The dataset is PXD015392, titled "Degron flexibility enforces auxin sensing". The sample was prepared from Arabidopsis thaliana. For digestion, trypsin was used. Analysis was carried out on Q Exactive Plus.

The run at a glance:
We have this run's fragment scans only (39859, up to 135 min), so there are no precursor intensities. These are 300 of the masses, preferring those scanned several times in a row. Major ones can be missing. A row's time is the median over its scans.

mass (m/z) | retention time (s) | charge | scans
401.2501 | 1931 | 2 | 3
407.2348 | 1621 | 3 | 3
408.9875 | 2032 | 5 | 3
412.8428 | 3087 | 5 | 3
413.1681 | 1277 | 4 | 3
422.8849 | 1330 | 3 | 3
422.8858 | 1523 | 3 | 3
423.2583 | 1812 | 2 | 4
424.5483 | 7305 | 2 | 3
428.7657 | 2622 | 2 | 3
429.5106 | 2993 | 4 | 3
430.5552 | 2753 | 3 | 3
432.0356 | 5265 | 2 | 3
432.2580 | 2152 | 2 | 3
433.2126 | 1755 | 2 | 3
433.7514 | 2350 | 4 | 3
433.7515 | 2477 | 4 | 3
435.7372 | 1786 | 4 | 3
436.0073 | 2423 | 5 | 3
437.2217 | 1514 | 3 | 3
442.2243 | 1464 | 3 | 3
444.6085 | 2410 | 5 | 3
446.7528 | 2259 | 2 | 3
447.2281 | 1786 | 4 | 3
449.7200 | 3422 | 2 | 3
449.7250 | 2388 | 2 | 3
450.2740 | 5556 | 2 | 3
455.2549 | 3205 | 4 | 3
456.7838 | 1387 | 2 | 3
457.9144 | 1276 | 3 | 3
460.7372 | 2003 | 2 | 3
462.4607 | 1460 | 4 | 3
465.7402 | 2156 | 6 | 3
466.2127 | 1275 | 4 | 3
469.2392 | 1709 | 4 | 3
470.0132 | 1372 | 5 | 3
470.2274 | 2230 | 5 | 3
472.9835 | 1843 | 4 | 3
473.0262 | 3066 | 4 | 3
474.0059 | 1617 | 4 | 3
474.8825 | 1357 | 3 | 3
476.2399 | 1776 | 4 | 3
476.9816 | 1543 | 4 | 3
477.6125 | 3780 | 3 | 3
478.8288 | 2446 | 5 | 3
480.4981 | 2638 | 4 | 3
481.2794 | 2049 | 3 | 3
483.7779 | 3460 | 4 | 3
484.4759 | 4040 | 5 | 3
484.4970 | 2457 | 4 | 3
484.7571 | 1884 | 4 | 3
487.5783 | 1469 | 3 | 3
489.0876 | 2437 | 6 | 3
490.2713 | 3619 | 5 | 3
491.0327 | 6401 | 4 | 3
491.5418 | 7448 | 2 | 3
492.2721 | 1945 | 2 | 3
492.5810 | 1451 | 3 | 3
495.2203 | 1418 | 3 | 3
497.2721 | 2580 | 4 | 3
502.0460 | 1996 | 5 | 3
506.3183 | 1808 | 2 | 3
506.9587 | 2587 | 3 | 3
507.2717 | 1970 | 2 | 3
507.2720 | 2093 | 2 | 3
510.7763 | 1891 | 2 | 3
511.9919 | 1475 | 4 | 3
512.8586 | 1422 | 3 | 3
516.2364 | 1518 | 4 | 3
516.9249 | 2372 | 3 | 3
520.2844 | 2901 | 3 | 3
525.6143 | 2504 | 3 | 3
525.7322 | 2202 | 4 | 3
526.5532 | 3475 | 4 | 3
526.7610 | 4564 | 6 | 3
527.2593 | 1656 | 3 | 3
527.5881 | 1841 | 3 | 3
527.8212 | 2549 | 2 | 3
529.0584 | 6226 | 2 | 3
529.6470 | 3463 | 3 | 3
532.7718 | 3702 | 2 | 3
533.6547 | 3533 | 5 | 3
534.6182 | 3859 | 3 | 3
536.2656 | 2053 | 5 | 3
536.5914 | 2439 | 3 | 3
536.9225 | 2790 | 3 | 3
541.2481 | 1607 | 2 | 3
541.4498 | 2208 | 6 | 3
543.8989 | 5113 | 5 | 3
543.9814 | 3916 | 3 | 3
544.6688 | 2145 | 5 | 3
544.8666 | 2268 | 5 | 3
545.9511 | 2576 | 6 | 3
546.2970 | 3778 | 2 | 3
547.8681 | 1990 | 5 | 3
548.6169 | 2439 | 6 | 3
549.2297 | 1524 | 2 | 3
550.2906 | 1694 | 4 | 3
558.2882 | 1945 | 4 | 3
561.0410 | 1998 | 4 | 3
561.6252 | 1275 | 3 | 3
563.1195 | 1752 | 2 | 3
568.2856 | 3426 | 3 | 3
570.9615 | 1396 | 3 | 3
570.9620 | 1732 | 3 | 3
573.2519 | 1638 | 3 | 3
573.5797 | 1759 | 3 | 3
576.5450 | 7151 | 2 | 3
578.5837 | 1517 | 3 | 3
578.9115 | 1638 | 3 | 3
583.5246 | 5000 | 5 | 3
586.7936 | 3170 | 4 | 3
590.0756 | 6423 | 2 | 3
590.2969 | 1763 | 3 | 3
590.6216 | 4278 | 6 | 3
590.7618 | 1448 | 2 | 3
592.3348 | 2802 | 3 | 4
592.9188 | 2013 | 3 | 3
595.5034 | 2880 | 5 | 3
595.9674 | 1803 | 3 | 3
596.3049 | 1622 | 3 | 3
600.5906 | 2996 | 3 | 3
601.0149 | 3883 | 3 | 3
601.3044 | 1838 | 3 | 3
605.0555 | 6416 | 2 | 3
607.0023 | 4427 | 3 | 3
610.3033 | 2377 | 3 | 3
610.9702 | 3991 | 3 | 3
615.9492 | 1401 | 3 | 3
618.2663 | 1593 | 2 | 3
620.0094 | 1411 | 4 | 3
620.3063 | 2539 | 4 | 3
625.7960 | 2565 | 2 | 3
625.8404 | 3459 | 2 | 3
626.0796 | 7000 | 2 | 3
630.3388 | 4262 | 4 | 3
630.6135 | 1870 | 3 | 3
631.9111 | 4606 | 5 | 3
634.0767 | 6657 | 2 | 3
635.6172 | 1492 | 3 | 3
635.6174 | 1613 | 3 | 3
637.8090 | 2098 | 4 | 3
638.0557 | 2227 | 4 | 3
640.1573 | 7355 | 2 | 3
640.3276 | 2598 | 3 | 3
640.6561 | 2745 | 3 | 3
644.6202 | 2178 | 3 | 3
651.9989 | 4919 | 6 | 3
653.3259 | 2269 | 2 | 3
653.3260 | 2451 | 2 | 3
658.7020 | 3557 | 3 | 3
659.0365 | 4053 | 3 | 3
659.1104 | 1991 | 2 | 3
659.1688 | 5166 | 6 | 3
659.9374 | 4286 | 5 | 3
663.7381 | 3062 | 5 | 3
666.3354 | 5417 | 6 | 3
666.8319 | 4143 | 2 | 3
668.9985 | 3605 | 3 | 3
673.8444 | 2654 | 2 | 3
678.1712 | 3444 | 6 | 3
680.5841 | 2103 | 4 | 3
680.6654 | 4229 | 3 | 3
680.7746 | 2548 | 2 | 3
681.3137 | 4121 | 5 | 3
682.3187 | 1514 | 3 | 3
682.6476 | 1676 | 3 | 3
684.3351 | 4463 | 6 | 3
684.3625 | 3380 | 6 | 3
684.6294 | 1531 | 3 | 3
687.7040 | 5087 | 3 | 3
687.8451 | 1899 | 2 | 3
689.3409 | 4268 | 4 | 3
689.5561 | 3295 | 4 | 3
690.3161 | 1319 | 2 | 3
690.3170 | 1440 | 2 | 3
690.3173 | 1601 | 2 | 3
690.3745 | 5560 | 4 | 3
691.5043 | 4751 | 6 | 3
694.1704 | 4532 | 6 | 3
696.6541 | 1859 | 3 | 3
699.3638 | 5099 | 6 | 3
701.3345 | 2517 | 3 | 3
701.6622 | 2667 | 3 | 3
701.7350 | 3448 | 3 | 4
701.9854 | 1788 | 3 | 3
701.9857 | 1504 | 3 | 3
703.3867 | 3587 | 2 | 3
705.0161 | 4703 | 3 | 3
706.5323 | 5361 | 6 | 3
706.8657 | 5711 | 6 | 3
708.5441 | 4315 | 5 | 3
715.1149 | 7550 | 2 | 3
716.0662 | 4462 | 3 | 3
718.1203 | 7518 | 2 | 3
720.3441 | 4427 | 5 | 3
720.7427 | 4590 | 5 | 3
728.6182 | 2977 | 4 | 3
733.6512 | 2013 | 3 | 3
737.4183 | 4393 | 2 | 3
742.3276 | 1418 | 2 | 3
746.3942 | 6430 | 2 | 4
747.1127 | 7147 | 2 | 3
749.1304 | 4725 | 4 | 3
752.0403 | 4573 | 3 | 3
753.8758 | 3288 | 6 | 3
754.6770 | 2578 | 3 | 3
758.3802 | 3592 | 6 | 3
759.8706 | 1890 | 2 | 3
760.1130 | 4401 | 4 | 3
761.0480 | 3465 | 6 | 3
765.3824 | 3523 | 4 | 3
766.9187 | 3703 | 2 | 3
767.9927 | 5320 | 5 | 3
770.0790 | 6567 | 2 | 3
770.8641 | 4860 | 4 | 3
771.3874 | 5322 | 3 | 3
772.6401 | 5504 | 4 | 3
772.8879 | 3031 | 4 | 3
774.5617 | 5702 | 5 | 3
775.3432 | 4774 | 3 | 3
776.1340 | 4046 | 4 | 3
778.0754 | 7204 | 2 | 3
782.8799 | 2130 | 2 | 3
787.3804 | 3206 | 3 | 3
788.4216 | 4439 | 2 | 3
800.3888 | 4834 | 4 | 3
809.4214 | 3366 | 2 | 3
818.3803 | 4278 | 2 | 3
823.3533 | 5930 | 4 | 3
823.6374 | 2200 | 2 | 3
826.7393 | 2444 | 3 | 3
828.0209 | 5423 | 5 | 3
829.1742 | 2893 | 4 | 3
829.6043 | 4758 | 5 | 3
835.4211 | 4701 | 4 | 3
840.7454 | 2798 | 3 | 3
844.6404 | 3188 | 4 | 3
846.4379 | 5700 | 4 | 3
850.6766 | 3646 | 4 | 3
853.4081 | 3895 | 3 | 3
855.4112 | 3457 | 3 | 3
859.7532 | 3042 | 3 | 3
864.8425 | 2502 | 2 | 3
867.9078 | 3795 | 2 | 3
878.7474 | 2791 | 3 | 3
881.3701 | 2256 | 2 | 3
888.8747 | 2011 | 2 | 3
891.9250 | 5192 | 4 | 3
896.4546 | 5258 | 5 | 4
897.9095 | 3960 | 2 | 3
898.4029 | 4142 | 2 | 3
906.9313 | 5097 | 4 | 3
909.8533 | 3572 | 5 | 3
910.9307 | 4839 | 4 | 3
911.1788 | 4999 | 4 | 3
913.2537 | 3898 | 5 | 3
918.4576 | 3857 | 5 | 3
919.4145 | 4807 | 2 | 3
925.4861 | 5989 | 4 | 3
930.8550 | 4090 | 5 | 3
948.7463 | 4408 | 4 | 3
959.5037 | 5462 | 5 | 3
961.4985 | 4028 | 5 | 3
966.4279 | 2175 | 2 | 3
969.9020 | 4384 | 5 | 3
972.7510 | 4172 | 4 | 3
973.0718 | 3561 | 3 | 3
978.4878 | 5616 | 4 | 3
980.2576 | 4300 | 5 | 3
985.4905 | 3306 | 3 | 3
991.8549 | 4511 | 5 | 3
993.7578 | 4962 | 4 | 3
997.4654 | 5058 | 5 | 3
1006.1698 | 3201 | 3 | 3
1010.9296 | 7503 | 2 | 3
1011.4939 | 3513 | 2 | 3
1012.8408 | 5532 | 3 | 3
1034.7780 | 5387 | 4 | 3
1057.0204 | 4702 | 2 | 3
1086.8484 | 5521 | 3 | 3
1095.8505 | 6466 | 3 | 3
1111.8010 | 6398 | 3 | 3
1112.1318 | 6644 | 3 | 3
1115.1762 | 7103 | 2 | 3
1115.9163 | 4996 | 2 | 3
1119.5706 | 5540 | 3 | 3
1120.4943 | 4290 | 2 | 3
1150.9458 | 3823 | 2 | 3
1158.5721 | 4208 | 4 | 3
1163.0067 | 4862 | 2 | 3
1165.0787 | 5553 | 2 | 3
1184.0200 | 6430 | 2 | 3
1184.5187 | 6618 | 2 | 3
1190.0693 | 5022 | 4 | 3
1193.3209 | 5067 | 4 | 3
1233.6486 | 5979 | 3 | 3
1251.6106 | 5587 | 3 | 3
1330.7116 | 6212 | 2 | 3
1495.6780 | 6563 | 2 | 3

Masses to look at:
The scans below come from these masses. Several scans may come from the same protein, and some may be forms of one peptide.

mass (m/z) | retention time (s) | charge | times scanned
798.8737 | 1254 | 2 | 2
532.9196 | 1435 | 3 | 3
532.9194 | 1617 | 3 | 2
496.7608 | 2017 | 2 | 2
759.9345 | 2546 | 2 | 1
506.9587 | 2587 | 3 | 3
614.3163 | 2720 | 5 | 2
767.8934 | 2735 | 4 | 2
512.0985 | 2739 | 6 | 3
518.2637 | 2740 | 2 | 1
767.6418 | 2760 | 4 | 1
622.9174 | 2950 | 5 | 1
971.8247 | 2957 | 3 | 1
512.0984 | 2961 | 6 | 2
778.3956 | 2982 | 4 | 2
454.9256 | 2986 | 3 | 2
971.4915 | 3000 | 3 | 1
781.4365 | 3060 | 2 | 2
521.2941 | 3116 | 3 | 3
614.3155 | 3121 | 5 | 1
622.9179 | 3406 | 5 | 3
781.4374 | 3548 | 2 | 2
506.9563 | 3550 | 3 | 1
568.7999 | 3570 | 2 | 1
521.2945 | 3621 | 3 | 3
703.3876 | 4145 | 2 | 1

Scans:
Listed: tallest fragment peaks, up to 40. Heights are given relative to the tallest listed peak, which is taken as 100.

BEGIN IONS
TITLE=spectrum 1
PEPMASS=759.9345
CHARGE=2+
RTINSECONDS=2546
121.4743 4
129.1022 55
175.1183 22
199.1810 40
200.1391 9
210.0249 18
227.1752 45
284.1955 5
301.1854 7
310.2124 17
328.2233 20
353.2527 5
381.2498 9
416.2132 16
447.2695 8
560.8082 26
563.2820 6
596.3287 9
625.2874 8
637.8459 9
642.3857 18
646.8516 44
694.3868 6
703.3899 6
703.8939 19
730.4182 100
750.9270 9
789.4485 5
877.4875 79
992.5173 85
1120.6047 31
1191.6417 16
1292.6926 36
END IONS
Proposed sequence: ILTAKDFPSVGSKR
Assignment confidence: 70%
Next best: LLTAKDFPSVGSKR (25%)
Source protein: Auxin-responsive protein IAA12 (IAA12, Q38830) (or a close relative)
Annotation for the first candidate:
y1: 175.1183
a2: 199.1810
internal-AK: 200.1391
b2: 227.1752
internal-TAK: 301.1854
b3-H2O: 310.2124
b3: 328.2233
b4-H2O: 381.2498
internal-TAKD: 416.2132
y4: 447.2695
y10++: 560.8082
y11++: 596.3287
y12-H2O++: 637.8459
b6: 642.3857
y12++: 646.8516
y13-H2O++: 694.3868
y13++: 703.3899
y7: 730.4182
parent-H2O++: 750.9270
b7: 789.4485
y8: 877.4875
y9: 992.5173
y10: 1120.6047
y11: 1191.6417
y12: 1292.6926

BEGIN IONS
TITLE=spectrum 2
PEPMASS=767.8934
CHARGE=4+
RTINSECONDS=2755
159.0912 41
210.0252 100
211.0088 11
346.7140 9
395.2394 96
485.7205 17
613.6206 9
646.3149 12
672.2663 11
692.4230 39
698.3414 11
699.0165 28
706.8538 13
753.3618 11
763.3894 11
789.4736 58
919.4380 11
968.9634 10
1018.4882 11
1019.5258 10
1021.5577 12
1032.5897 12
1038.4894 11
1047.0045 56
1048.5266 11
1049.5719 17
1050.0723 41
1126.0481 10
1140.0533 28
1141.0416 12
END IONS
Proposed sequence: RSAESSSHQGASPPRSSQVVGWPPIGLHR with an M+1 precursor
Assignment confidence: 90%
Source protein: Auxin-responsive protein IAA12 (IAA12, Q38830)
Annotation:
immonium W: 159.0912
y6++: 346.7140
y7++: 395.2394
b9++: 485.7205
b19+++: 646.3149
y6: 692.4230
b21+++: 698.3414
parent-NH3++++: 763.3894
y7: 789.4736
b18++: 919.4380
b19++: 968.9634
b20++: 1018.4882
y9: 1032.5897
b21-NH3++: 1038.4894
b21++: 1047.0045
y20++: 1049.5719
y20++ 13C: 1050.0723
b22++: 1140.0533

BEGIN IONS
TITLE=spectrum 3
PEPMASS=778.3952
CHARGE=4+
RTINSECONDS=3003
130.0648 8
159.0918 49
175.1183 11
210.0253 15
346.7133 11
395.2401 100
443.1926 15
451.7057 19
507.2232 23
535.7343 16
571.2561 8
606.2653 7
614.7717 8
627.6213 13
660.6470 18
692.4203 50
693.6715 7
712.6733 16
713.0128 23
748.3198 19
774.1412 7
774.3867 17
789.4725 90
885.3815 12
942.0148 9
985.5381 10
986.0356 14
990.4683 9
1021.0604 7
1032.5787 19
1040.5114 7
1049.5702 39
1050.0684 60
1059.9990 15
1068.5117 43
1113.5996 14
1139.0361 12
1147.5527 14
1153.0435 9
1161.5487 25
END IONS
Proposed sequence: [Carbamyl]-RSAESSSHQGASPPRSSQVVGWPPIGLHR
Assignment confidence: 25%
Source protein: Auxin-responsive protein IAA12 (IAA12, Q38830), if the peptide is right
Annotation:
immonium W: 159.0918
y1: 175.1183
y6++: 346.7133
y7++: 395.2401
b8++: 443.1926
b9++: 507.2232
b10++: 535.7343
b11++: 571.2561
b12++: 614.7717
b18+++: 627.6213
b19+++: 660.6470
y6: 692.4203
b20+++: 693.6715
b21+++: 712.6733
b21+++ 13C: 713.0128
b7: 748.3198
parent-NH3++++: 774.1412
parent-NH3++++ 13C: 774.3867
y7: 789.4725
b8: 885.3815
y17++: 942.0148
y18++: 985.5381
y18++ 13C: 986.0356
b19++: 990.4683
y19++: 1021.0604
y9: 1032.5787
y20++: 1049.5702
y20++ 13C: 1050.0684
b21-NH3++: 1059.9990
b21++: 1068.5117
y21++: 1113.5996
b22-NH3++: 1153.0435
b22++: 1161.5487

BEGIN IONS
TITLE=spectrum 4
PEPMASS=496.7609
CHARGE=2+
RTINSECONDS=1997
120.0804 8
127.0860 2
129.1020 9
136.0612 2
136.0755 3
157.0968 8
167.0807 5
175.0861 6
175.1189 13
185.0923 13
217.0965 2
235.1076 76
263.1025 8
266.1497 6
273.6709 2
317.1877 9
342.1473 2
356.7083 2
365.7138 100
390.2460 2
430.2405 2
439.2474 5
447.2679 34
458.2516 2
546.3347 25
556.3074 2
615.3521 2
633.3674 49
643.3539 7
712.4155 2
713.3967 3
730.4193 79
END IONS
Proposed sequence: DFPSVGSKR
Assignment confidence: 99%
Source protein: Auxin-responsive protein IAA12 (IAA12, Q38830) (or a close relative)
Annotation:
immonium F: 120.0804
internal-VG-CO: 129.1020
internal-VG: 157.0968
internal-PS-H2O: 167.0807
y1: 175.1189
internal-PS: 185.0923
a2: 235.1076
b2: 263.1025
y5++: 273.6709
y6++: 317.1877
b3-H2O: 342.1473
y7-H2O++: 356.7083
y7++: 365.7138
y3: 390.2460
y4-NH3: 430.2405
y8++: 439.2474
y4: 447.2679
y5: 546.3347
internal-PSVGSK: 556.3074
y6-H2O: 615.3521
y6: 633.3674
y7-H2O: 712.4155
y7-NH3: 713.3967
y7: 730.4193

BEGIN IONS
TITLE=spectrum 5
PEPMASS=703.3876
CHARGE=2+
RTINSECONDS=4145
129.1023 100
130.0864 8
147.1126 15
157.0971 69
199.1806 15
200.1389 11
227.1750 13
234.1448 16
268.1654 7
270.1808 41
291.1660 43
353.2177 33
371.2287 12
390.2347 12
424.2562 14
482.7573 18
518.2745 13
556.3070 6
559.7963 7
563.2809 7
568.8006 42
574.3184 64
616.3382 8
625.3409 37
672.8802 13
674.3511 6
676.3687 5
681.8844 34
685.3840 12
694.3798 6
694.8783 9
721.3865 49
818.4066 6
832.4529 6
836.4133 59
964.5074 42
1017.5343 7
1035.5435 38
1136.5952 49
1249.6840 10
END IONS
Proposed sequence: [Carbamyl]-ILTAKDFPSVGSK
Assignment confidence: 45%
Next best: [Carbamyl]-LLTAKDFPSVGSK (45%)
Source protein: Auxin-responsive protein IAA12 (IAA12, Q38830) (or a close relative)
Annotation for the first candidate:
a1: 129.1023
y1-NH3: 130.0864
y1: 147.1126
b1: 157.0971
internal-AK: 200.1389
y2: 234.1448
b2: 270.1808
y3: 291.1660
b3-H2O: 353.2177
b3: 371.2287
y4: 390.2347
b4-H2O: 424.2562
y9++: 482.7573
y10++: 518.2745
y6-H2O: 556.3070
y11-H2O++: 559.7963
y11++: 568.8006
y6: 574.3184
y12-H2O++: 616.3382
y12++: 625.3409
b6: 685.3840
parent-H2O++: 694.3798
parent-NH3++: 694.8783
y7: 721.3865
y8-H2O: 818.4066
b7: 832.4529
y8: 836.4133
y9: 964.5074
y10-H2O: 1017.5343
y10: 1035.5435
y11: 1136.5952
y12: 1249.6840

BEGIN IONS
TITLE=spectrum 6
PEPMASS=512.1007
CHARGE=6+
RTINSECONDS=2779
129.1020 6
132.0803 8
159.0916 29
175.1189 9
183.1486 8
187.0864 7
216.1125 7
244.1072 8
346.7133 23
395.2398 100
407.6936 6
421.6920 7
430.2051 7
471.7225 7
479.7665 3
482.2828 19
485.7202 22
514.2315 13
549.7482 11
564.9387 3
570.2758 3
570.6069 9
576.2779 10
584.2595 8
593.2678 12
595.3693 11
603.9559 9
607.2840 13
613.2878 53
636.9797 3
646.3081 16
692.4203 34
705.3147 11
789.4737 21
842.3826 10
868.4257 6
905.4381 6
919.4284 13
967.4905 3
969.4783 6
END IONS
Proposed sequence: RSAESSSHQGASPPRSSQVVGWPPIGLHR
Assignment confidence: 90%
Source protein: Auxin-responsive protein IAA12 (IAA12, Q38830)
Annotation:
immonium W: 159.0916
y1: 175.1189
internal-GW-CO: 216.1125
internal-GW: 244.1072
y6++: 346.7133
y7++: 395.2398
b8++: 421.6920
y8-NH3++: 479.7665
y4: 482.2828
b9++: 485.7202
b10++: 514.2315
b11++: 549.7482
b17+++: 570.6069
b12-H2O++: 584.2595
b12++: 593.2678
y5: 595.3693
b18+++: 613.2878
b19+++: 646.3081
y6: 692.4203
b7: 705.3147
y7: 789.4737
b8: 842.3826
b18++: 919.4284

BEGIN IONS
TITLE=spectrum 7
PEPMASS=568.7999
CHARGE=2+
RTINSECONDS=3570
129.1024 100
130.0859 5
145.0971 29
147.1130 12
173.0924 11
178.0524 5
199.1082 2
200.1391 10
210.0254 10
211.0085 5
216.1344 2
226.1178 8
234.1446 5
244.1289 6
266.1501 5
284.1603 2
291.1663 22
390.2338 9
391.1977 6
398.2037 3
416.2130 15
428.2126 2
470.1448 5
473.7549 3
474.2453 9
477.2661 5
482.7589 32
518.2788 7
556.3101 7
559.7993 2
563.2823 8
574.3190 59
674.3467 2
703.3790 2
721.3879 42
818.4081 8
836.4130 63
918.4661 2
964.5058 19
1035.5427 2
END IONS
Proposed sequence: TAKDFPSVGSK
Assignment confidence: 99%
Source protein: Auxin-responsive protein IAA12 (IAA12, Q38830) (or a close relative)
Annotation:
y1-H2O: 129.1024
y1-NH3: 130.0859
a2: 145.0971
y1: 147.1130
b2: 173.0924
internal-AK: 200.1391
y2-H2O: 216.1344
y2: 234.1446
internal-KD: 244.1289
b3-NH3: 284.1603
y3: 291.1663
y4: 390.2338
internal-KDF: 391.1977
b4-H2O: 398.2037
b4: 416.2130
internal-PSVGS: 428.2126
y9-H2O++: 473.7549
y9-NH3++: 474.2453
y5: 477.2661
y9++: 482.7589
y10++: 518.2788
y6-H2O: 556.3101
parent-H2O++: 559.7993
b5: 563.2823
y6: 574.3190
y7-H2O: 703.3790
y7: 721.3879
y8-H2O: 818.4081
y8: 836.4130
y9: 964.5058
y10: 1035.5427

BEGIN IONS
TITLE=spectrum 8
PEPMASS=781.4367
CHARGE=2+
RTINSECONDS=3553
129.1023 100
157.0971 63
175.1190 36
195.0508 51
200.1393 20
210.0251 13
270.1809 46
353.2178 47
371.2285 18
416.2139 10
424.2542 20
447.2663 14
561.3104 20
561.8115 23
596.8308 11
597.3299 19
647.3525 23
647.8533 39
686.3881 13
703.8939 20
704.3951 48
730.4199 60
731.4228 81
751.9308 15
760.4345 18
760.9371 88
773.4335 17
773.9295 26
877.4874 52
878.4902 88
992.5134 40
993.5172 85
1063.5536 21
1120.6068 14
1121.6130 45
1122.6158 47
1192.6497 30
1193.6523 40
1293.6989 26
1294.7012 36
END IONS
Proposed sequence: [Carbamyl]-ILTAKDFPSVGSKR
Assignment confidence: 45%
Next best: [Carbamyl]-LLTAKDFPSVGSKR (45%)
Source protein: Auxin-responsive protein IAA12 (IAA12, Q38830) (or a close relative)
Annotation for the first candidate:
a1: 129.1023
b1: 157.0971
y1: 175.1190
b2: 270.1809
b3-H2O: 353.2178
b3: 371.2285
internal-TAKD: 416.2139
b4-H2O: 424.2542
y4: 447.2663
y7: 730.4199
y8: 877.4874
y9: 992.5134
y10: 1120.6068

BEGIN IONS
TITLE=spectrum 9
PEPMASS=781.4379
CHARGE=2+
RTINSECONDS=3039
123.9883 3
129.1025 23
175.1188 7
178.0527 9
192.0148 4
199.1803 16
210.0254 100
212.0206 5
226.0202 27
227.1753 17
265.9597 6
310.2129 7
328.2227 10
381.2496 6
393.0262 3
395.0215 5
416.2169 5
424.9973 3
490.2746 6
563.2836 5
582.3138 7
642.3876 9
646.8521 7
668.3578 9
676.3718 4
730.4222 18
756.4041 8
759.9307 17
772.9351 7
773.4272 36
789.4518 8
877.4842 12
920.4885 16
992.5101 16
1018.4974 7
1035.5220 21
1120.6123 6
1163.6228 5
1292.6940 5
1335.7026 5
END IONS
Proposed sequence: ILTAKDFPSVGSK[Carbamyl]R
Assignment confidence: 45%
Next best: LLTAKDFPSVGSK[Carbamyl]R (45%)
Source protein: Auxin-responsive protein IAA12 (IAA12, Q38830) (or a close relative)
Annotation for the first candidate:
y1: 175.1188
a2: 199.1803
b2: 227.1753
b3-H2O: 310.2129
b3: 328.2227
b4-H2O: 381.2496
internal-TAKD: 416.2169
y4: 490.2746
y10++: 582.3138
b6: 642.3876
y12++: 668.3578
y6: 676.3718
y7-NH3: 756.4041
parent-NH3++: 772.9351
y7: 773.4272
b7: 789.4518
y8: 920.4885
y9-NH3: 1018.4974
y9: 1035.5220
y10: 1163.6228
y12: 1335.7026

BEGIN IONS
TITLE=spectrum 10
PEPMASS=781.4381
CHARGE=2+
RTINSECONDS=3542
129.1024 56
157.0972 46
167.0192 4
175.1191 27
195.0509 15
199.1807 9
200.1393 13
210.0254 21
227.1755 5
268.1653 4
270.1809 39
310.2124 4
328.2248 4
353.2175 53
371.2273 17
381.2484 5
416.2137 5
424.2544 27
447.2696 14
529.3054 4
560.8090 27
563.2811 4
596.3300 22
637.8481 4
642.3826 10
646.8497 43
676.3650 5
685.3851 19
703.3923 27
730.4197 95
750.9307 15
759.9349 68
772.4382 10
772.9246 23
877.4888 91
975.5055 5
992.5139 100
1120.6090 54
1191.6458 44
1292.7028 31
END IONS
Proposed sequence: [Carbamyl]-ILTAKDFPSVGSKR
Assignment confidence: 45%
Next best: [Carbamyl]-LLTAKDFPSVGSKR (45%)
Source protein: Auxin-responsive protein IAA12 (IAA12, Q38830) (or a close relative)
Annotation for the first candidate:
a1: 129.1024
b1: 157.0972
y1: 175.1191
internal-AK: 200.1393
b2: 270.1809
b3-H2O: 353.2175
b3: 371.2273
internal-TAKD: 416.2137
b4-H2O: 424.2544
y4: 447.2696
y5-NH3: 529.3054
y10++: 560.8090
y11++: 596.3300
y12-H2O++: 637.8481
y12++: 646.8497
b6: 685.3851
y13++: 703.3923
y7: 730.4197
parent-H2O++: 772.4382
parent-NH3++: 772.9246
y8: 877.4888
y9: 992.5139
y10: 1120.6090
y11: 1191.6458
y12: 1292.7028

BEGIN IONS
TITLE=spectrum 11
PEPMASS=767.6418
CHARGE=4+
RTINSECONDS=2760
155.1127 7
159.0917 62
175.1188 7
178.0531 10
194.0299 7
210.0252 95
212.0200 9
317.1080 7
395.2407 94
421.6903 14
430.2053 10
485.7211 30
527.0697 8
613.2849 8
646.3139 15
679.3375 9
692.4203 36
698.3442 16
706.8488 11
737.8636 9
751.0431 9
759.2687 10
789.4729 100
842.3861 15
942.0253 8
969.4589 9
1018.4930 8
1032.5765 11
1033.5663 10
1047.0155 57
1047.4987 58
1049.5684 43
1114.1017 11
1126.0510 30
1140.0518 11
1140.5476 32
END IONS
Same neutral mass as scan 6, at another charge and at about the same time. Recurring here: that scan's b8++, b9++, b18+++, b19+++, y1, y6, y7 and y7++.
Proposed sequence: RSAESSSHQGASPPRSSQVVGWPPIGLHR
Assignment confidence: 90%
Source protein: Auxin-responsive protein IAA12 (IAA12, Q38830)
Annotation:
immonium W: 159.0917
y1: 175.1188
y7++: 395.2407
b8++: 421.6903
b9++: 485.7211
b18+++: 613.2849
b19+++: 646.3139
b20+++: 679.3375
y6: 692.4203
b21+++: 698.3442
y7: 789.4729
y17++: 942.0253
b20++: 1018.4930
y9: 1032.5765
b21++: 1047.0155
y20++: 1049.5684
b22++: 1140.0518

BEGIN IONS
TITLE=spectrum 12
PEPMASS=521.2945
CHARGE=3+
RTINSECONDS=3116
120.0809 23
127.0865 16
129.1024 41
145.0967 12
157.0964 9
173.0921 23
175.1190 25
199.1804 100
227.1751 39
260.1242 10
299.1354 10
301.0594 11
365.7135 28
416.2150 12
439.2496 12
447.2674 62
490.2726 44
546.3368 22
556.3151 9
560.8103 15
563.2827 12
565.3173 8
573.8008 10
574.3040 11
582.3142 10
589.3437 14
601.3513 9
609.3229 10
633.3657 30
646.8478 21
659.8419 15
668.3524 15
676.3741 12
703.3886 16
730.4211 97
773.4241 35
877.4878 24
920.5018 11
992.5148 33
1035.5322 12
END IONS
Relative to scan 4, this peptide measures about 569.35 Da heavier. The peaks in common include that scan's y1, y4, y5, y6, y7, y7++ and y8++.
Proposed sequence: [Carbamyl]-ILTAKDFPSVGSKR
Assignment confidence: 65%
Next best: ILTAK[Carbamyl]DFPSVGSKR (10%); LLTAK[Carbamyl]DFPSVGSKR (10%)
Source protein: Auxin-responsive protein IAA12 (IAA12, Q38830) (or a close relative)
Annotation for the first candidate:
immonium F: 120.0809
a1: 129.1024
internal-TA-CO: 145.0967
b1: 157.0964
internal-TA: 173.0921
y1: 175.1190
y7++: 365.7135
internal-TAKD: 416.2150
y8++: 439.2496
y4: 447.2674
y5: 546.3368
y10++: 560.8103
y6: 633.3657
y12++: 646.8478
b6-NH3: 668.3524
y13++: 703.3886
y7: 730.4211
y8: 877.4878
y9: 992.5148

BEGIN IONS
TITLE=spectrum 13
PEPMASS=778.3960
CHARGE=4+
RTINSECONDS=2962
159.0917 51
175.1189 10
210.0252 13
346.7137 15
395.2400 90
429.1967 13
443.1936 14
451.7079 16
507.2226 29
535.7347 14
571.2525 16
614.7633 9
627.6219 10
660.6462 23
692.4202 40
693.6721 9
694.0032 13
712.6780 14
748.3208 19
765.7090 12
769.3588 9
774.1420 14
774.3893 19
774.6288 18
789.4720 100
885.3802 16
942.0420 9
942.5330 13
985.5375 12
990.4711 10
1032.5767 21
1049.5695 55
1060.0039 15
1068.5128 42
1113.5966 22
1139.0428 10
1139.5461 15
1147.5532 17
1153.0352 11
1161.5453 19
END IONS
Proposed sequence: [Carbamyl]-RSAESSSHQGASPPRSSQVVGWPPIGLHR
Assignment confidence: 30%
Source protein: Auxin-responsive protein IAA12 (IAA12, Q38830), if the peptide is right
Annotation:
immonium W: 159.0917
y1: 175.1189
y6++: 346.7137
y7++: 395.2400
b8++: 443.1936
b9++: 507.2226
b10++: 535.7347
b11++: 571.2525
b12++: 614.7633
b18+++: 627.6219
b19+++: 660.6462
y6: 692.4202
b20+++: 693.6721
b20+++ 13C: 694.0032
b21+++: 712.6780
b7: 748.3208
parent-NH3++++: 774.1420
parent-NH3++++ 13C: 774.3893
y7: 789.4720
b8: 885.3802
y18++: 985.5375
b19++: 990.4711
y9: 1032.5767
y20++: 1049.5695
b21-NH3++: 1060.0039
b21++: 1068.5128
y21++: 1113.5966
b22-NH3++: 1153.0352
b22++: 1161.5453

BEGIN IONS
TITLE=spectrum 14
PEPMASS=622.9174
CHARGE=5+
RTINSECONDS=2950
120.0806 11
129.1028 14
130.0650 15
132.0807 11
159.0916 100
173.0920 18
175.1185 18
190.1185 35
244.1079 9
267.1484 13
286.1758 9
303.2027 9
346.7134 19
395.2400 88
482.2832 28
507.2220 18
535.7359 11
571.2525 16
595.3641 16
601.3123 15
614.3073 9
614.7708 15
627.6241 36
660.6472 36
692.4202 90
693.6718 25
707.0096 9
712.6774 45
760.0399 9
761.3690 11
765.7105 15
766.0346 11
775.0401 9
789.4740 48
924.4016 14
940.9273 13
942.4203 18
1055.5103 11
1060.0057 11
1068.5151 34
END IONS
Proposed sequence: no reliable match

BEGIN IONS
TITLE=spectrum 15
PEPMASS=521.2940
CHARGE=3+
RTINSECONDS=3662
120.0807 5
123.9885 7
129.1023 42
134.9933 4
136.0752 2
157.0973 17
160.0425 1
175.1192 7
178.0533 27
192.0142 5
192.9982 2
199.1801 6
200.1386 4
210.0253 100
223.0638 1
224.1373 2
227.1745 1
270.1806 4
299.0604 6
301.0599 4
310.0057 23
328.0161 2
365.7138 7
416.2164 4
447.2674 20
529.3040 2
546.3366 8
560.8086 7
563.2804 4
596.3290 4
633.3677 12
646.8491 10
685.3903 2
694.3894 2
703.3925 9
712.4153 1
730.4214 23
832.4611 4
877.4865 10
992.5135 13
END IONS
Proposed sequence: [Carbamyl]-ILTAKDFPSVGSKR
Assignment confidence: 45%
Next best: [Carbamyl]-LLTAKDFPSVGSKR (45%)
Source protein: Auxin-responsive protein IAA12 (IAA12, Q38830) (or a close relative)
Annotation for the first candidate:
immonium F: 120.0807
a1: 129.1023
b1: 157.0973
y1: 175.1192
internal-AK: 200.1386
y4++: 224.1373
b2: 270.1806
y7++: 365.7138
internal-TAKD: 416.2164
y4: 447.2674
y5-NH3: 529.3040
y5: 546.3366
y10++: 560.8086
y11++: 596.3290
y6: 633.3677
y12++: 646.8491
b6: 685.3903
b13++: 694.3894
y13++: 703.3925
y7-H2O: 712.4153
y7: 730.4214
b7: 832.4611
y8: 877.4865
y9: 992.5135

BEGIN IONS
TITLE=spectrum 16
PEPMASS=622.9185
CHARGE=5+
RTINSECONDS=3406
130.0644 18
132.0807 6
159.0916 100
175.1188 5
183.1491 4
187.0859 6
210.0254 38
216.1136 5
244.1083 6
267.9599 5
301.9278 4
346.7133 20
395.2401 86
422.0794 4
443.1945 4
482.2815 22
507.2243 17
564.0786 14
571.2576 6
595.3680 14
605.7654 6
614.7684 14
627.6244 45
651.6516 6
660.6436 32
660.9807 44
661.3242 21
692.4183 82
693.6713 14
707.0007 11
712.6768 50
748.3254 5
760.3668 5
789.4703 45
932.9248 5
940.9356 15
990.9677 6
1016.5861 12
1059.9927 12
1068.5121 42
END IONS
Compared with scan 6, this peptide measures about 43.00 Da heavier. Recurring here: scan 6's y1, y4, y5, y6, y6++, y7 and y7++. Moved by the same mass, divided by the ion's charge: scan 6's b7 to 748.3254, b8++ to 443.1945, b9++ to 507.2243, b11++ to 571.2576, b12++ to 614.7684.
Proposed sequence: [Carbamyl]-RSAESSSHQGASPPRSSQVVGWPPIGLHR
Assignment confidence: 65%
Source protein: Auxin-responsive protein IAA12 (IAA12, Q38830), if the peptide is right
Annotation:
immonium W: 159.0916
y1: 175.1188
internal-GW-CO: 216.1136
internal-GW: 244.1083
y6++: 346.7133
y7++: 395.2401
b8++: 443.1945
y4: 482.2815
b9++: 507.2243
b11++: 571.2576
y5: 595.3680
b12-H2O++: 605.7654
b12++: 614.7684
b18+++: 627.6244
b19+++: 660.6436
b19+++ 13C: 660.9807
y6: 692.4183
b20+++: 693.6713
b21+++: 712.6768
b7: 748.3254
y7: 789.4703
b18++: 940.9356
b21-NH3++: 1059.9927
b21++: 1068.5121

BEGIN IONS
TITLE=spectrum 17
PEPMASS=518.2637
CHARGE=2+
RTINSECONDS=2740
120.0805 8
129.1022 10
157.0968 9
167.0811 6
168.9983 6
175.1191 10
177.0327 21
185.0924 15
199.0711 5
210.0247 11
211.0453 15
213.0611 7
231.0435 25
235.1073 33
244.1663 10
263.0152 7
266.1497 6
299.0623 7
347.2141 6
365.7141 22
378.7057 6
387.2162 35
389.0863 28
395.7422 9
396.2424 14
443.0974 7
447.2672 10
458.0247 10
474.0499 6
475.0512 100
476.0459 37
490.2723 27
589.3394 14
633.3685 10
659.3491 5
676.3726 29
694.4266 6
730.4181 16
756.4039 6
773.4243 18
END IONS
Compared with scan 4, the neutral mass is about 43.01 Da heavier. Shared peaks include scan 4's y1. Moved by the same mass, divided by the ion's charge: that scan's y4 to 490.2723, y5 to 589.3394, y6 to 676.3726, y7 to 773.4243, y7++ to 387.2162.
Proposed sequence: DFPSVGSK[Carbamyl]R
Assignment confidence: 90%
Source protein: Auxin-responsive protein IAA12 (IAA12, Q38830) (or a close relative)
Annotation:
immonium F: 120.0805
y1: 175.1191
a2: 235.1073
y7-NH3++: 378.7057
y7++: 387.2162
y4: 490.2723
y5: 589.3394
y6-NH3: 659.3491
y6: 676.3726
y7-NH3: 756.4039
y7: 773.4243

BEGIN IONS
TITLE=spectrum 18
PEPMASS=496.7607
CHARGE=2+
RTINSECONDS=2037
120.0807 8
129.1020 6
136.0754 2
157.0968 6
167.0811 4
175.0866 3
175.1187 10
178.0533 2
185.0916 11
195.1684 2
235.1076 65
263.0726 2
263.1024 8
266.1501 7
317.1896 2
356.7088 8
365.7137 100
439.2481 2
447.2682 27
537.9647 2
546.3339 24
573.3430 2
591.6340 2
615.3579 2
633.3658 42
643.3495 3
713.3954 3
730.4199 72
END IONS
Same precursor as scan 4. The peaks in common include that scan's y1, y4, y5, y6, y6++, y7, y7++ and y8++.
Proposed sequence: DFPSVGSKR
Assignment confidence: 99%
Source protein: Auxin-responsive protein IAA12 (IAA12, Q38830) (or a close relative)
Annotation:
immonium F: 120.0807
internal-VG-CO: 129.1020
internal-VG: 157.0968
internal-PS-H2O: 167.0811
y1: 175.1187
internal-PS: 185.0916
a2: 235.1076
b2: 263.1024
y6++: 317.1896
y7-H2O++: 356.7088
y7++: 365.7137
y8++: 439.2481
y4: 447.2682
y5: 546.3339
y6-H2O: 615.3579
y6: 633.3658
y7-NH3: 713.3954
y7: 730.4199

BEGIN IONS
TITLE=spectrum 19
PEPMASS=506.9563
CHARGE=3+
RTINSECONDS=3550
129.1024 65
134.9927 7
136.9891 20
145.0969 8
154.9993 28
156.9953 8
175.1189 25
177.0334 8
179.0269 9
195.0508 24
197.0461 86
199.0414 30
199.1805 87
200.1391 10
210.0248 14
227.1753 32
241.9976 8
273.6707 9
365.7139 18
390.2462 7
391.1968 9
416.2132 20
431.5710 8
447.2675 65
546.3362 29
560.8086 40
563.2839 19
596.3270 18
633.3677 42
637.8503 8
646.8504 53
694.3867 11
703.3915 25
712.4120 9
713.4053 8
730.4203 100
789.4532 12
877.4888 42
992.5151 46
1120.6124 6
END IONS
Compared with scan 4, the neutral mass is about 526.34 Da heavier. Recurring here: that scan's y1, y3, y4, y5, y5++, y6, y7 and y7++. Moved by the same mass: that scan's b2 to 789.4532 (b7 here).
Proposed sequence: ILTAKDFPSVGSKR
Assignment confidence: 70%
Next best: LLTAKDFPSVGSKR (25%)
Source protein: Auxin-responsive protein IAA12 (IAA12, Q38830) (or a close relative)
Annotation for the first candidate:
y1: 175.1189
a2: 199.1805
internal-AK: 200.1391
b2: 227.1753
y5++: 273.6707
y7++: 365.7139
y3: 390.2462
internal-KDF: 391.1968
internal-TAKD: 416.2132
y12+++: 431.5710
y4: 447.2675
y5: 546.3362
y10++: 560.8086
y11++: 596.3270
y6: 633.3677
y12-H2O++: 637.8503
y12++: 646.8504
y13-H2O++: 694.3867
y13++: 703.3915
y7-H2O: 712.4120
y7: 730.4203
b7: 789.4532
y8: 877.4888
y9: 992.5151
y10: 1120.6124

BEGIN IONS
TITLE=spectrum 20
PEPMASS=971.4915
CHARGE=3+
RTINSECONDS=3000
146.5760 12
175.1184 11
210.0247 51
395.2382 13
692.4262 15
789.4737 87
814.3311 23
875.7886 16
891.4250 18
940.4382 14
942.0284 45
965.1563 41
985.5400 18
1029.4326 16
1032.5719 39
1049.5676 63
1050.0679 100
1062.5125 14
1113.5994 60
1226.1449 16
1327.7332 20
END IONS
Proposed sequence: SAESSSHQGASPPRSSQVVGWPPIGLHR with an M+1 precursor
Assignment confidence: 90%
Source protein: Auxin-responsive protein IAA12 (IAA12, Q38830)
Annotation:
y1: 175.1184
y7++: 395.2382
y6: 692.4262
y7: 789.4737
b8: 814.3311
b19++: 940.4382
y17++: 942.0284
parent-H2O+++: 965.1563
y18++: 985.5400
b11: 1029.4326
y9: 1032.5719
y20++: 1049.5676
y20++ 13C: 1050.0679
y21++: 1113.5994

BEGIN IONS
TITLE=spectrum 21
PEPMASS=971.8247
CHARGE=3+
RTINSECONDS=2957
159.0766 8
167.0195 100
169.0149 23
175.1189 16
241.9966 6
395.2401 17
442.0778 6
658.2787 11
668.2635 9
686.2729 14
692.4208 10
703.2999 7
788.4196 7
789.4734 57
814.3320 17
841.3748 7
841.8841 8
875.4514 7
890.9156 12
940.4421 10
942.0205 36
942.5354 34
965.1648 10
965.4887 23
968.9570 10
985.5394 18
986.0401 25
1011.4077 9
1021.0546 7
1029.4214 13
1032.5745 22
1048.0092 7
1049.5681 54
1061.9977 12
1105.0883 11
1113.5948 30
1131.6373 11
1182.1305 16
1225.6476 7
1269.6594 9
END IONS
Proposed sequence: SAESSSHQGASPPRSSQVVGWPPIGLHR with an M+2 precursor
Assignment confidence: 99%
Source protein: Auxin-responsive protein IAA12 (IAA12, Q38830)
Annotation:
b2: 159.0766
y1: 175.1189
y7++: 395.2401
a7: 658.2787
b7-H2O: 668.2635
b7: 686.2729
y6: 692.4208
y7: 789.4734
b8: 814.3320
b17++: 841.3748
b17++ 13C: 841.8841
y25+++: 875.4514
b18++: 890.9156
b19++: 940.4421
y17++: 942.0205
parent-NH3+++: 965.4887
b20++: 968.9570
y18++: 985.5394
y18++ 13C: 986.0401
b11-H2O: 1011.4077
y19++: 1021.0546
b11: 1029.4214
y9: 1032.5745
y20++: 1049.5681
b21++: 1061.9977
y21-NH3++: 1105.0883
y21++: 1113.5948
y10: 1131.6373
y22++: 1182.1305
y23++: 1225.6476

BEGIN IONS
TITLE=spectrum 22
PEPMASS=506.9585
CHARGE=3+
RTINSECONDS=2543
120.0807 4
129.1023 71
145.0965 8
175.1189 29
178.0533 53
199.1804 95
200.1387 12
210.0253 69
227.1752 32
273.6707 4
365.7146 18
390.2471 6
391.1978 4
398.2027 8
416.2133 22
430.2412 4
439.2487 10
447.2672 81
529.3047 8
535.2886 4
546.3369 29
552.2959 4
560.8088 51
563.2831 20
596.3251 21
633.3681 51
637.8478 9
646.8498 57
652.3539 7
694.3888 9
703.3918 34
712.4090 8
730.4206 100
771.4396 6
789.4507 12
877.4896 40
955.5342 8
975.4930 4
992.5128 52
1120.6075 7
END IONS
Against scan 4, the neutral mass is about 526.35 Da heavier. Recurring here: scan 4's y3, y4, y5, y5++, y6, y7, y7++ and y8++. Shifted by that mass: that scan's b2 to 789.4507 (b7 here).
Proposed sequence: ILTAKDFPSVGSKR
Assignment confidence: 70%
Next best: LLTAKDFPSVGSKR (25%)
Source protein: Auxin-responsive protein IAA12 (IAA12, Q38830) (or a close relative)
Annotation for the first candidate:
immonium F: 120.0807
y1: 175.1189
a2: 199.1804
internal-AK: 200.1387
b2: 227.1752
y5++: 273.6707
y7++: 365.7146
y3: 390.2471
internal-KDF: 391.1978
internal-TAKD: 416.2133
y4-NH3: 430.2412
y8++: 439.2487
y4: 447.2672
y5-NH3: 529.3047
y5: 546.3369
y10-NH3++: 552.2959
y10++: 560.8088
y11++: 596.3251
y6: 633.3681
y12-H2O++: 637.8478
y12++: 646.8498
y13-H2O++: 694.3888
y13++: 703.3918
y7-H2O: 712.4090
y7: 730.4206
b7-H2O: 771.4396
b7: 789.4507
y8: 877.4896
b9-H2O: 955.5342
y9-NH3: 975.4930
y9: 992.5128
y10: 1120.6075

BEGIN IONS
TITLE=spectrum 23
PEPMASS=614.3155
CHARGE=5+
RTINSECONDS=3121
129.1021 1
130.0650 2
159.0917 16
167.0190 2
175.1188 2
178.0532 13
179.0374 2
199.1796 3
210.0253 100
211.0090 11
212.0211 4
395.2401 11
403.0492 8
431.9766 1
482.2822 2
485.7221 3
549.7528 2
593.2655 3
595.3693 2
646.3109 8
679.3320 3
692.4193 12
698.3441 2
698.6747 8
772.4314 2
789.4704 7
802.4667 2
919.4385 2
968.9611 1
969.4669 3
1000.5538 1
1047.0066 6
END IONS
The same neutral mass as scan 11, at another charge, but 6 min later. Shared peaks include that scan's b19+++, b20+++, b21++, b21+++, y1, y6, y7 and y7++.
Proposed sequence: RSAESSSHQGASPPRSSQVVGWPPIGLHR
Assignment confidence: 90%
Source protein: Auxin-responsive protein IAA12 (IAA12, Q38830)
Annotation:
immonium W: 159.0917
y1: 175.1188
y7++: 395.2401
y4: 482.2822
b9++: 485.7221
b11++: 549.7528
b12++: 593.2655
y5: 595.3693
b19+++: 646.3109
b20+++: 679.3320
y6: 692.4193
b21+++: 698.3441
y7: 789.4704
b18++: 919.4385
b19++: 968.9611
b21++: 1047.0066

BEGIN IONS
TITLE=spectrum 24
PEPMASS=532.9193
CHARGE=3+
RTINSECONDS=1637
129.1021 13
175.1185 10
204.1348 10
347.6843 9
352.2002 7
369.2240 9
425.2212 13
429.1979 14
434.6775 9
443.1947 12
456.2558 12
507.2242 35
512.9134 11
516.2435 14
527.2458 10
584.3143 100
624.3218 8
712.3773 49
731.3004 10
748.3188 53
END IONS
Proposed sequence: [Carbamyl]-RSAESSSHQGASPPR
Assignment confidence: 35%
Source protein: Auxin-responsive protein IAA12 (IAA12, Q38830), if the peptide is right
Annotation:
y1: 175.1185
y7-H2O++: 347.6843
y3-NH3: 352.2002
y3: 369.2240
y8++: 425.2212
b8-NH3++: 434.6775
b8++: 443.1947
y4: 456.2558
b9++: 507.2242
parent-NH3+++: 527.2458
y6: 584.3143
y7: 712.3773
b7-NH3: 731.3004
b7: 748.3188

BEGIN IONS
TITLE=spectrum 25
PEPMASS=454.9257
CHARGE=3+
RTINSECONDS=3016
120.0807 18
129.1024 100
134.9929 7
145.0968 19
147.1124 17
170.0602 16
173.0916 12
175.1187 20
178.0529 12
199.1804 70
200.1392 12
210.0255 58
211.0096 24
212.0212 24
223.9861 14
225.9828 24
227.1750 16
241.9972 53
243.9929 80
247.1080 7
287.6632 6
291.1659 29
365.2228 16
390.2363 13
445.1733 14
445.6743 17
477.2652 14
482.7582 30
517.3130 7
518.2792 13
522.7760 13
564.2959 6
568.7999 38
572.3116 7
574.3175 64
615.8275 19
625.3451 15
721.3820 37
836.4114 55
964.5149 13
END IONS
Relative to scan 7, the neutral mass is about 226.17 Da heavier. The peaks in common include that scan's y4, y5, y6, y7, y8, y9, y9++ and y10++.
Proposed sequence: ILTAKDFPSVGSK
Assignment confidence: 70%
Next best: LLTAKDFPSVGSK (25%)
Source protein: Auxin-responsive protein IAA12 (IAA12, Q38830) (or a close relative)
Annotation for the first candidate:
immonium F: 120.0807
y1-H2O: 129.1024
internal-TA-CO: 145.0968
y1: 147.1124
internal-TA: 173.0916
a2: 199.1804
internal-AK: 200.1392
b2: 227.1750
y6++: 287.6632
y3: 291.1659
y4: 390.2363
y5: 477.2652
y9++: 482.7582
y10++: 518.2792
y11++: 568.7999
y6: 574.3175
y12++: 625.3451
y7: 721.3820
y8: 836.4114
y9: 964.5149

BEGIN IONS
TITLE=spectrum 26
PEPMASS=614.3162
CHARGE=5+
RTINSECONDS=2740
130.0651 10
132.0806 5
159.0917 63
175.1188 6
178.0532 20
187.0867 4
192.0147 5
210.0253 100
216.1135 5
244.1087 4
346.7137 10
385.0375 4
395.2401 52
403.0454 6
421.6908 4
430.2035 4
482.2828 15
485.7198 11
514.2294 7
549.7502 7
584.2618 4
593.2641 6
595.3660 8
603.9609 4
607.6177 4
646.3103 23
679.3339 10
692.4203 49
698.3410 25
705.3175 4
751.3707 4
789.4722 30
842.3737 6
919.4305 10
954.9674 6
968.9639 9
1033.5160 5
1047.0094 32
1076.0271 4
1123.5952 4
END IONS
The same precursor as scan 23, but 6 min earlier. The peaks in common include scan 23's b21++, b21+++, y1, y4, y5, y6, y7 and y7++.
Proposed sequence: RSAESSSHQGASPPRSSQVVGWPPIGLHR
Assignment confidence: 99%
Source protein: Auxin-responsive protein IAA12 (IAA12, Q38830)
Annotation:
immonium W: 159.0917
y1: 175.1188
internal-GW-CO: 216.1135
internal-GW: 244.1087
y6++: 346.7137
y7++: 395.2401
b8++: 421.6908
y4: 482.2828
b9++: 485.7198
b10++: 514.2294
b11++: 549.7502
b12-H2O++: 584.2618
b12++: 593.2641
y5: 595.3660
b19+++: 646.3103
b20+++: 679.3339
y6: 692.4203
b21+++: 698.3410
b7: 705.3175
y7: 789.4722
b8: 842.3737
b18++: 919.4305
b19++: 968.9639
b21++: 1047.0094

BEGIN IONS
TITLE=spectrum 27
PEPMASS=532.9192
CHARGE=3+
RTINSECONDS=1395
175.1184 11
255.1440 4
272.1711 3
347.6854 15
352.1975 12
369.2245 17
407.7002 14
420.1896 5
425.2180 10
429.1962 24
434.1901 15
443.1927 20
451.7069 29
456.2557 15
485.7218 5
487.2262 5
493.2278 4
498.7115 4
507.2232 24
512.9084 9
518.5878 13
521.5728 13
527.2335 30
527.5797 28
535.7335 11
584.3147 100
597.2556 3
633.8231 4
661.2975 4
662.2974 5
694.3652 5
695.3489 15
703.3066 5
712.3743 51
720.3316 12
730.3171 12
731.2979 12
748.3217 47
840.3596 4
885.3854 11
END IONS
Proposed sequence: [Carbamyl]-RSAESSSHQGASPPR
Assignment confidence: 80%
Source protein: Auxin-responsive protein IAA12 (IAA12, Q38830), if the peptide is right
Annotation:
y1: 175.1184
y2-NH3: 255.1440
y2: 272.1711
y7-H2O++: 347.6854
y3-NH3: 352.1975
y3: 369.2245
y8++: 425.2180
b8-H2O++: 434.1901
b8++: 443.1927
y4: 456.2557
b4: 487.2262
b9-NH3++: 498.7115
b9++: 507.2232
b10++: 535.7335
y6: 584.3147
y7-H2O: 694.3652
y7-NH3: 695.3489
b14-NH3++: 703.3066
y7: 712.3743
a7: 720.3316
b7-H2O: 730.3171
b7-NH3: 731.2979
b7: 748.3217
b8: 885.3854

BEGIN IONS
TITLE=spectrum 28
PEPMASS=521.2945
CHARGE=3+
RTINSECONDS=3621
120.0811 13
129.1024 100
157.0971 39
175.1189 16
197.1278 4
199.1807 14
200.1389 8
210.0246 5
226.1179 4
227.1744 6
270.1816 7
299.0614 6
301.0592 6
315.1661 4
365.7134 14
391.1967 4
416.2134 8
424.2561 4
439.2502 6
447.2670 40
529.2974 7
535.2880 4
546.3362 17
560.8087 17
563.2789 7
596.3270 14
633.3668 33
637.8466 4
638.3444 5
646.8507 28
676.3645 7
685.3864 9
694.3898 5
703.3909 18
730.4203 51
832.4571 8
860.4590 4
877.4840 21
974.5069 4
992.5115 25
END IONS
Proposed sequence: [Carbamyl]-ILTAKDFPSVGSKR
Assignment confidence: 45%
Next best: [Carbamyl]-LLTAKDFPSVGSKR (45%)
Source protein: Auxin-responsive protein IAA12 (IAA12, Q38830) (or a close relative)
Annotation for the first candidate:
immonium F: 120.0811
a1: 129.1024
b1: 157.0971
y1: 175.1189
internal-AK: 200.1389
b2: 270.1816
internal-AKD: 315.1661
y7++: 365.7134
internal-KDF: 391.1967
internal-TAKD: 416.2134
b4-H2O: 424.2561
y8++: 439.2502
y4: 447.2670
y5: 546.3362
y10++: 560.8087
y11++: 596.3270
y6: 633.3668
y12-H2O++: 637.8466
y12-H2O++ 13C: 638.3444
y12++: 646.8507
b6: 685.3864
y13++: 703.3909
y7: 730.4203
b7: 832.4571
y8-NH3: 860.4590
y8: 877.4840
y9-H2O: 974.5069
y9: 992.5115

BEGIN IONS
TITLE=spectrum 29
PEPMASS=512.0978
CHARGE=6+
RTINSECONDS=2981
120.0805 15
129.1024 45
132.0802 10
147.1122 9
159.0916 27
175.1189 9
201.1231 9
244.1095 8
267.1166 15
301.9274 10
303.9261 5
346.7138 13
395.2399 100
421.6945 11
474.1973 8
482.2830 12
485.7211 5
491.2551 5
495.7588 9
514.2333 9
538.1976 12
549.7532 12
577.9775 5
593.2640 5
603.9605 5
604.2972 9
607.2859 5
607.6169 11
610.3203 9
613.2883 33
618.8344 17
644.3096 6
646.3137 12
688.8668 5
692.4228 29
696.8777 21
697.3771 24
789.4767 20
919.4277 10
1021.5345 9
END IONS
The same neutral mass as scan 26, in a different charge state, but 4 min later. The peaks in common include scan 26's b18++, b19+++, y1, y4, y6, y6++, y7 and y7++.
Proposed sequence: RSAESSSHQGASPPRSSQVVGWPPIGLHR
Assignment confidence: 90%
Source protein: Auxin-responsive protein IAA12 (IAA12, Q38830)
Annotation:
immonium W: 159.0916
y1: 175.1189
internal-GW: 244.1095
y6++: 346.7138
y7++: 395.2399
b8++: 421.6945
y4: 482.2830
b9++: 485.7211
b10++: 514.2333
b11++: 549.7532
b12++: 593.2640
b18+++: 613.2883
b19+++: 646.3137
y6: 692.4228
y7: 789.4767
b18++: 919.4277

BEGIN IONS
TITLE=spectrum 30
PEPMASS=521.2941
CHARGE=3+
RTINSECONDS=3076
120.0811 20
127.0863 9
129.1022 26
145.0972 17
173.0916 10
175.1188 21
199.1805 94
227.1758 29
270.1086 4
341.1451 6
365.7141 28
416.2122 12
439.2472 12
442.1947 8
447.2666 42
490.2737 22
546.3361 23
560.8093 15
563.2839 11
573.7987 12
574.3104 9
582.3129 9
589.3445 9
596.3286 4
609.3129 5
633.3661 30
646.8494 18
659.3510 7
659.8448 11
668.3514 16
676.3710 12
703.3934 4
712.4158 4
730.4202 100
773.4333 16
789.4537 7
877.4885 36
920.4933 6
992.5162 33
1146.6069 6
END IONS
Proposed sequence: no reliable match

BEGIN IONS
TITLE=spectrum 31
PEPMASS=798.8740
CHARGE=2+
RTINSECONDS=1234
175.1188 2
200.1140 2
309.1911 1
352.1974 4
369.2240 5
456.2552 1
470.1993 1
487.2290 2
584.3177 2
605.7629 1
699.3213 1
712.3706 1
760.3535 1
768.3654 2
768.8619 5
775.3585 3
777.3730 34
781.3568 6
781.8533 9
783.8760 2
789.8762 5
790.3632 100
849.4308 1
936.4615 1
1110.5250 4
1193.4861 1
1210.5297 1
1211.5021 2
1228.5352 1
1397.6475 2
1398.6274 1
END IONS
Proposed sequence: [Carbamyl]-RSAESSSHQGASPPR
Assignment confidence: 90%
Source protein: Auxin-responsive protein IAA12 (IAA12, Q38830)
Annotation:
y1: 175.1188
b1: 200.1140
y3-NH3: 352.1974
y3: 369.2240
y4: 456.2552
b4-NH3: 470.1993
b4: 487.2290
y6: 584.3177
b12-H2O++: 605.7629
y14++: 699.3213
y7: 712.3706
parent-H2O++: 789.8762
parent-NH3++: 790.3632
y8: 849.4308
y9: 936.4615
y11: 1110.5250
b12-H2O: 1210.5297
b12-NH3: 1211.5021
b12: 1228.5352
y14: 1397.6475

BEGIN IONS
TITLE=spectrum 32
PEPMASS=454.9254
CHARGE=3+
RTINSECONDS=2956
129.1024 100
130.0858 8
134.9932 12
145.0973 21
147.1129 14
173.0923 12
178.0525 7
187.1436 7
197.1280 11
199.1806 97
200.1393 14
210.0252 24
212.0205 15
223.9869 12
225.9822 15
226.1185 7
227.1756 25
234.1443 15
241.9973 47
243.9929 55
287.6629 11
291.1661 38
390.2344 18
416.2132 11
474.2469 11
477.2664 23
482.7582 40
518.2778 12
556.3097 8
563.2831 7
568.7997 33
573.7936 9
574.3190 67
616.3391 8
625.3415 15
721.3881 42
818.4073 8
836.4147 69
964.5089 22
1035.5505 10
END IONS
Relative to scan 7, the neutral mass is about 226.17 Da heavier. Shared peaks include scan 7's y5, y6, y7, y8, y9, y9++, y10 and y10++.
Proposed sequence: ILTAKDFPSVGSK
Assignment confidence: 70%
Next best: LLTAKDFPSVGSK (25%)
Source protein: Auxin-responsive protein IAA12 (IAA12, Q38830) (or a close relative)
Annotation for the first candidate:
y1-H2O: 129.1024
y1-NH3: 130.0858
internal-TA-CO: 145.0973
y1: 147.1129
internal-TA: 173.0923
a2: 199.1806
internal-AK: 200.1393
b2: 227.1756
y2: 234.1443
y6++: 287.6629
y3: 291.1661
y4: 390.2344
internal-TAKD: 416.2132
y9-NH3++: 474.2469
y5: 477.2664
y9++: 482.7582
y10++: 518.2778
y6-H2O: 556.3097
y11++: 568.7997
y6: 574.3190
y12-H2O++: 616.3391
y12++: 625.3415
y7: 721.3881
y8-H2O: 818.4073
y8: 836.4147
y9: 964.5089
y10: 1035.5505

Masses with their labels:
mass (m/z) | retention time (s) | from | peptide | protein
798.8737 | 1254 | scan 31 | [Carbamyl]-RSAESSSHQGASPPR | IAA12
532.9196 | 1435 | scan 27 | [Carbamyl]-RSAESSSHQGASPPR (uncertain) | IAA12, if the peptide is right
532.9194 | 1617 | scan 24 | [Carbamyl]-RSAESSSHQGASPPR (only a guess) | IAA12, if the peptide is right
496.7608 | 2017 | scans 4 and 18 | DFPSVGSKR | IAA12 (or a close relative)
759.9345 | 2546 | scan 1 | ILTAKDFPSVGSKR (I or L uncertain) | IAA12 (or a close relative)
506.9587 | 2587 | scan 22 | ILTAKDFPSVGSKR (I or L uncertain) | IAA12 (or a close relative)
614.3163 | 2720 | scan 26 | RSAESSSHQGASPPRSSQVVGWPPIGLHR | IAA12
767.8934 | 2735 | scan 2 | RSAESSSHQGASPPRSSQVVGWPPIGLHR with an M+1 precursor | IAA12
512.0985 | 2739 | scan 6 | RSAESSSHQGASPPRSSQVVGWPPIGLHR | IAA12
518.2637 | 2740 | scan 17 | DFPSVGSK[Carbamyl]R | IAA12 (or a close relative)
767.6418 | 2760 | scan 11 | RSAESSSHQGASPPRSSQVVGWPPIGLHR | IAA12
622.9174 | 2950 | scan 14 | unknown | -
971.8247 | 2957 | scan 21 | SAESSSHQGASPPRSSQVVGWPPIGLHR with an M+2 precursor | IAA12
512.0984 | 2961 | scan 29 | RSAESSSHQGASPPRSSQVVGWPPIGLHR | IAA12
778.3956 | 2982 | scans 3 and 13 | [Carbamyl]-RSAESSSHQGASPPRSSQVVGWPPIGLHR (only a guess) | IAA12, if the peptide is right
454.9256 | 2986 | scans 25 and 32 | ILTAKDFPSVGSK (I or L uncertain) | IAA12 (or a close relative)
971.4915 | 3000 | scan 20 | SAESSSHQGASPPRSSQVVGWPPIGLHR with an M+1 precursor | IAA12
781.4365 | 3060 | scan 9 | ILTAKDFPSVGSK[Carbamyl]R (I or L uncertain) | IAA12 (or a close relative)
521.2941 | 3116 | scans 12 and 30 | [Carbamyl]-ILTAKDFPSVGSKR (site uncertain) | IAA12 (or a close relative)
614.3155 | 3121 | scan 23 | RSAESSSHQGASPPRSSQVVGWPPIGLHR | IAA12
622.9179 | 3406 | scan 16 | [Carbamyl]-RSAESSSHQGASPPRSSQVVGWPPIGLHR (uncertain) | IAA12, if the peptide is right
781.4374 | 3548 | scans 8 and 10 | [Carbamyl]-ILTAKDFPSVGSKR (I or L uncertain) | IAA12 (or a close relative)
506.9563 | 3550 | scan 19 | ILTAKDFPSVGSKR (I or L uncertain) | IAA12 (or a close relative)
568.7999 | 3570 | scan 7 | TAKDFPSVGSK | IAA12 (or a close relative)
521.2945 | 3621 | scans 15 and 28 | [Carbamyl]-ILTAKDFPSVGSKR (I or L uncertain) | IAA12 (or a close relative)
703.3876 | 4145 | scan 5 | [Carbamyl]-ILTAKDFPSVGSK (I or L uncertain) | IAA12 (or a close relative)

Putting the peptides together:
- Scans 1, 2, 4, 5, 6, 7, 8, 9, 10, 11, 12, 15, 17, 18, 19, 20, 21, 22, 23, 25, 26, 28, 29, 31 and 32: 7 peptides of Auxin-responsive protein IAA12 (IAA12, Q38830). These scans cover residues 39-80 of its 239 residues. 4 of the peptides could also come from a close relative. Scans 3, 13, 16, 24 and 27 may belong here too.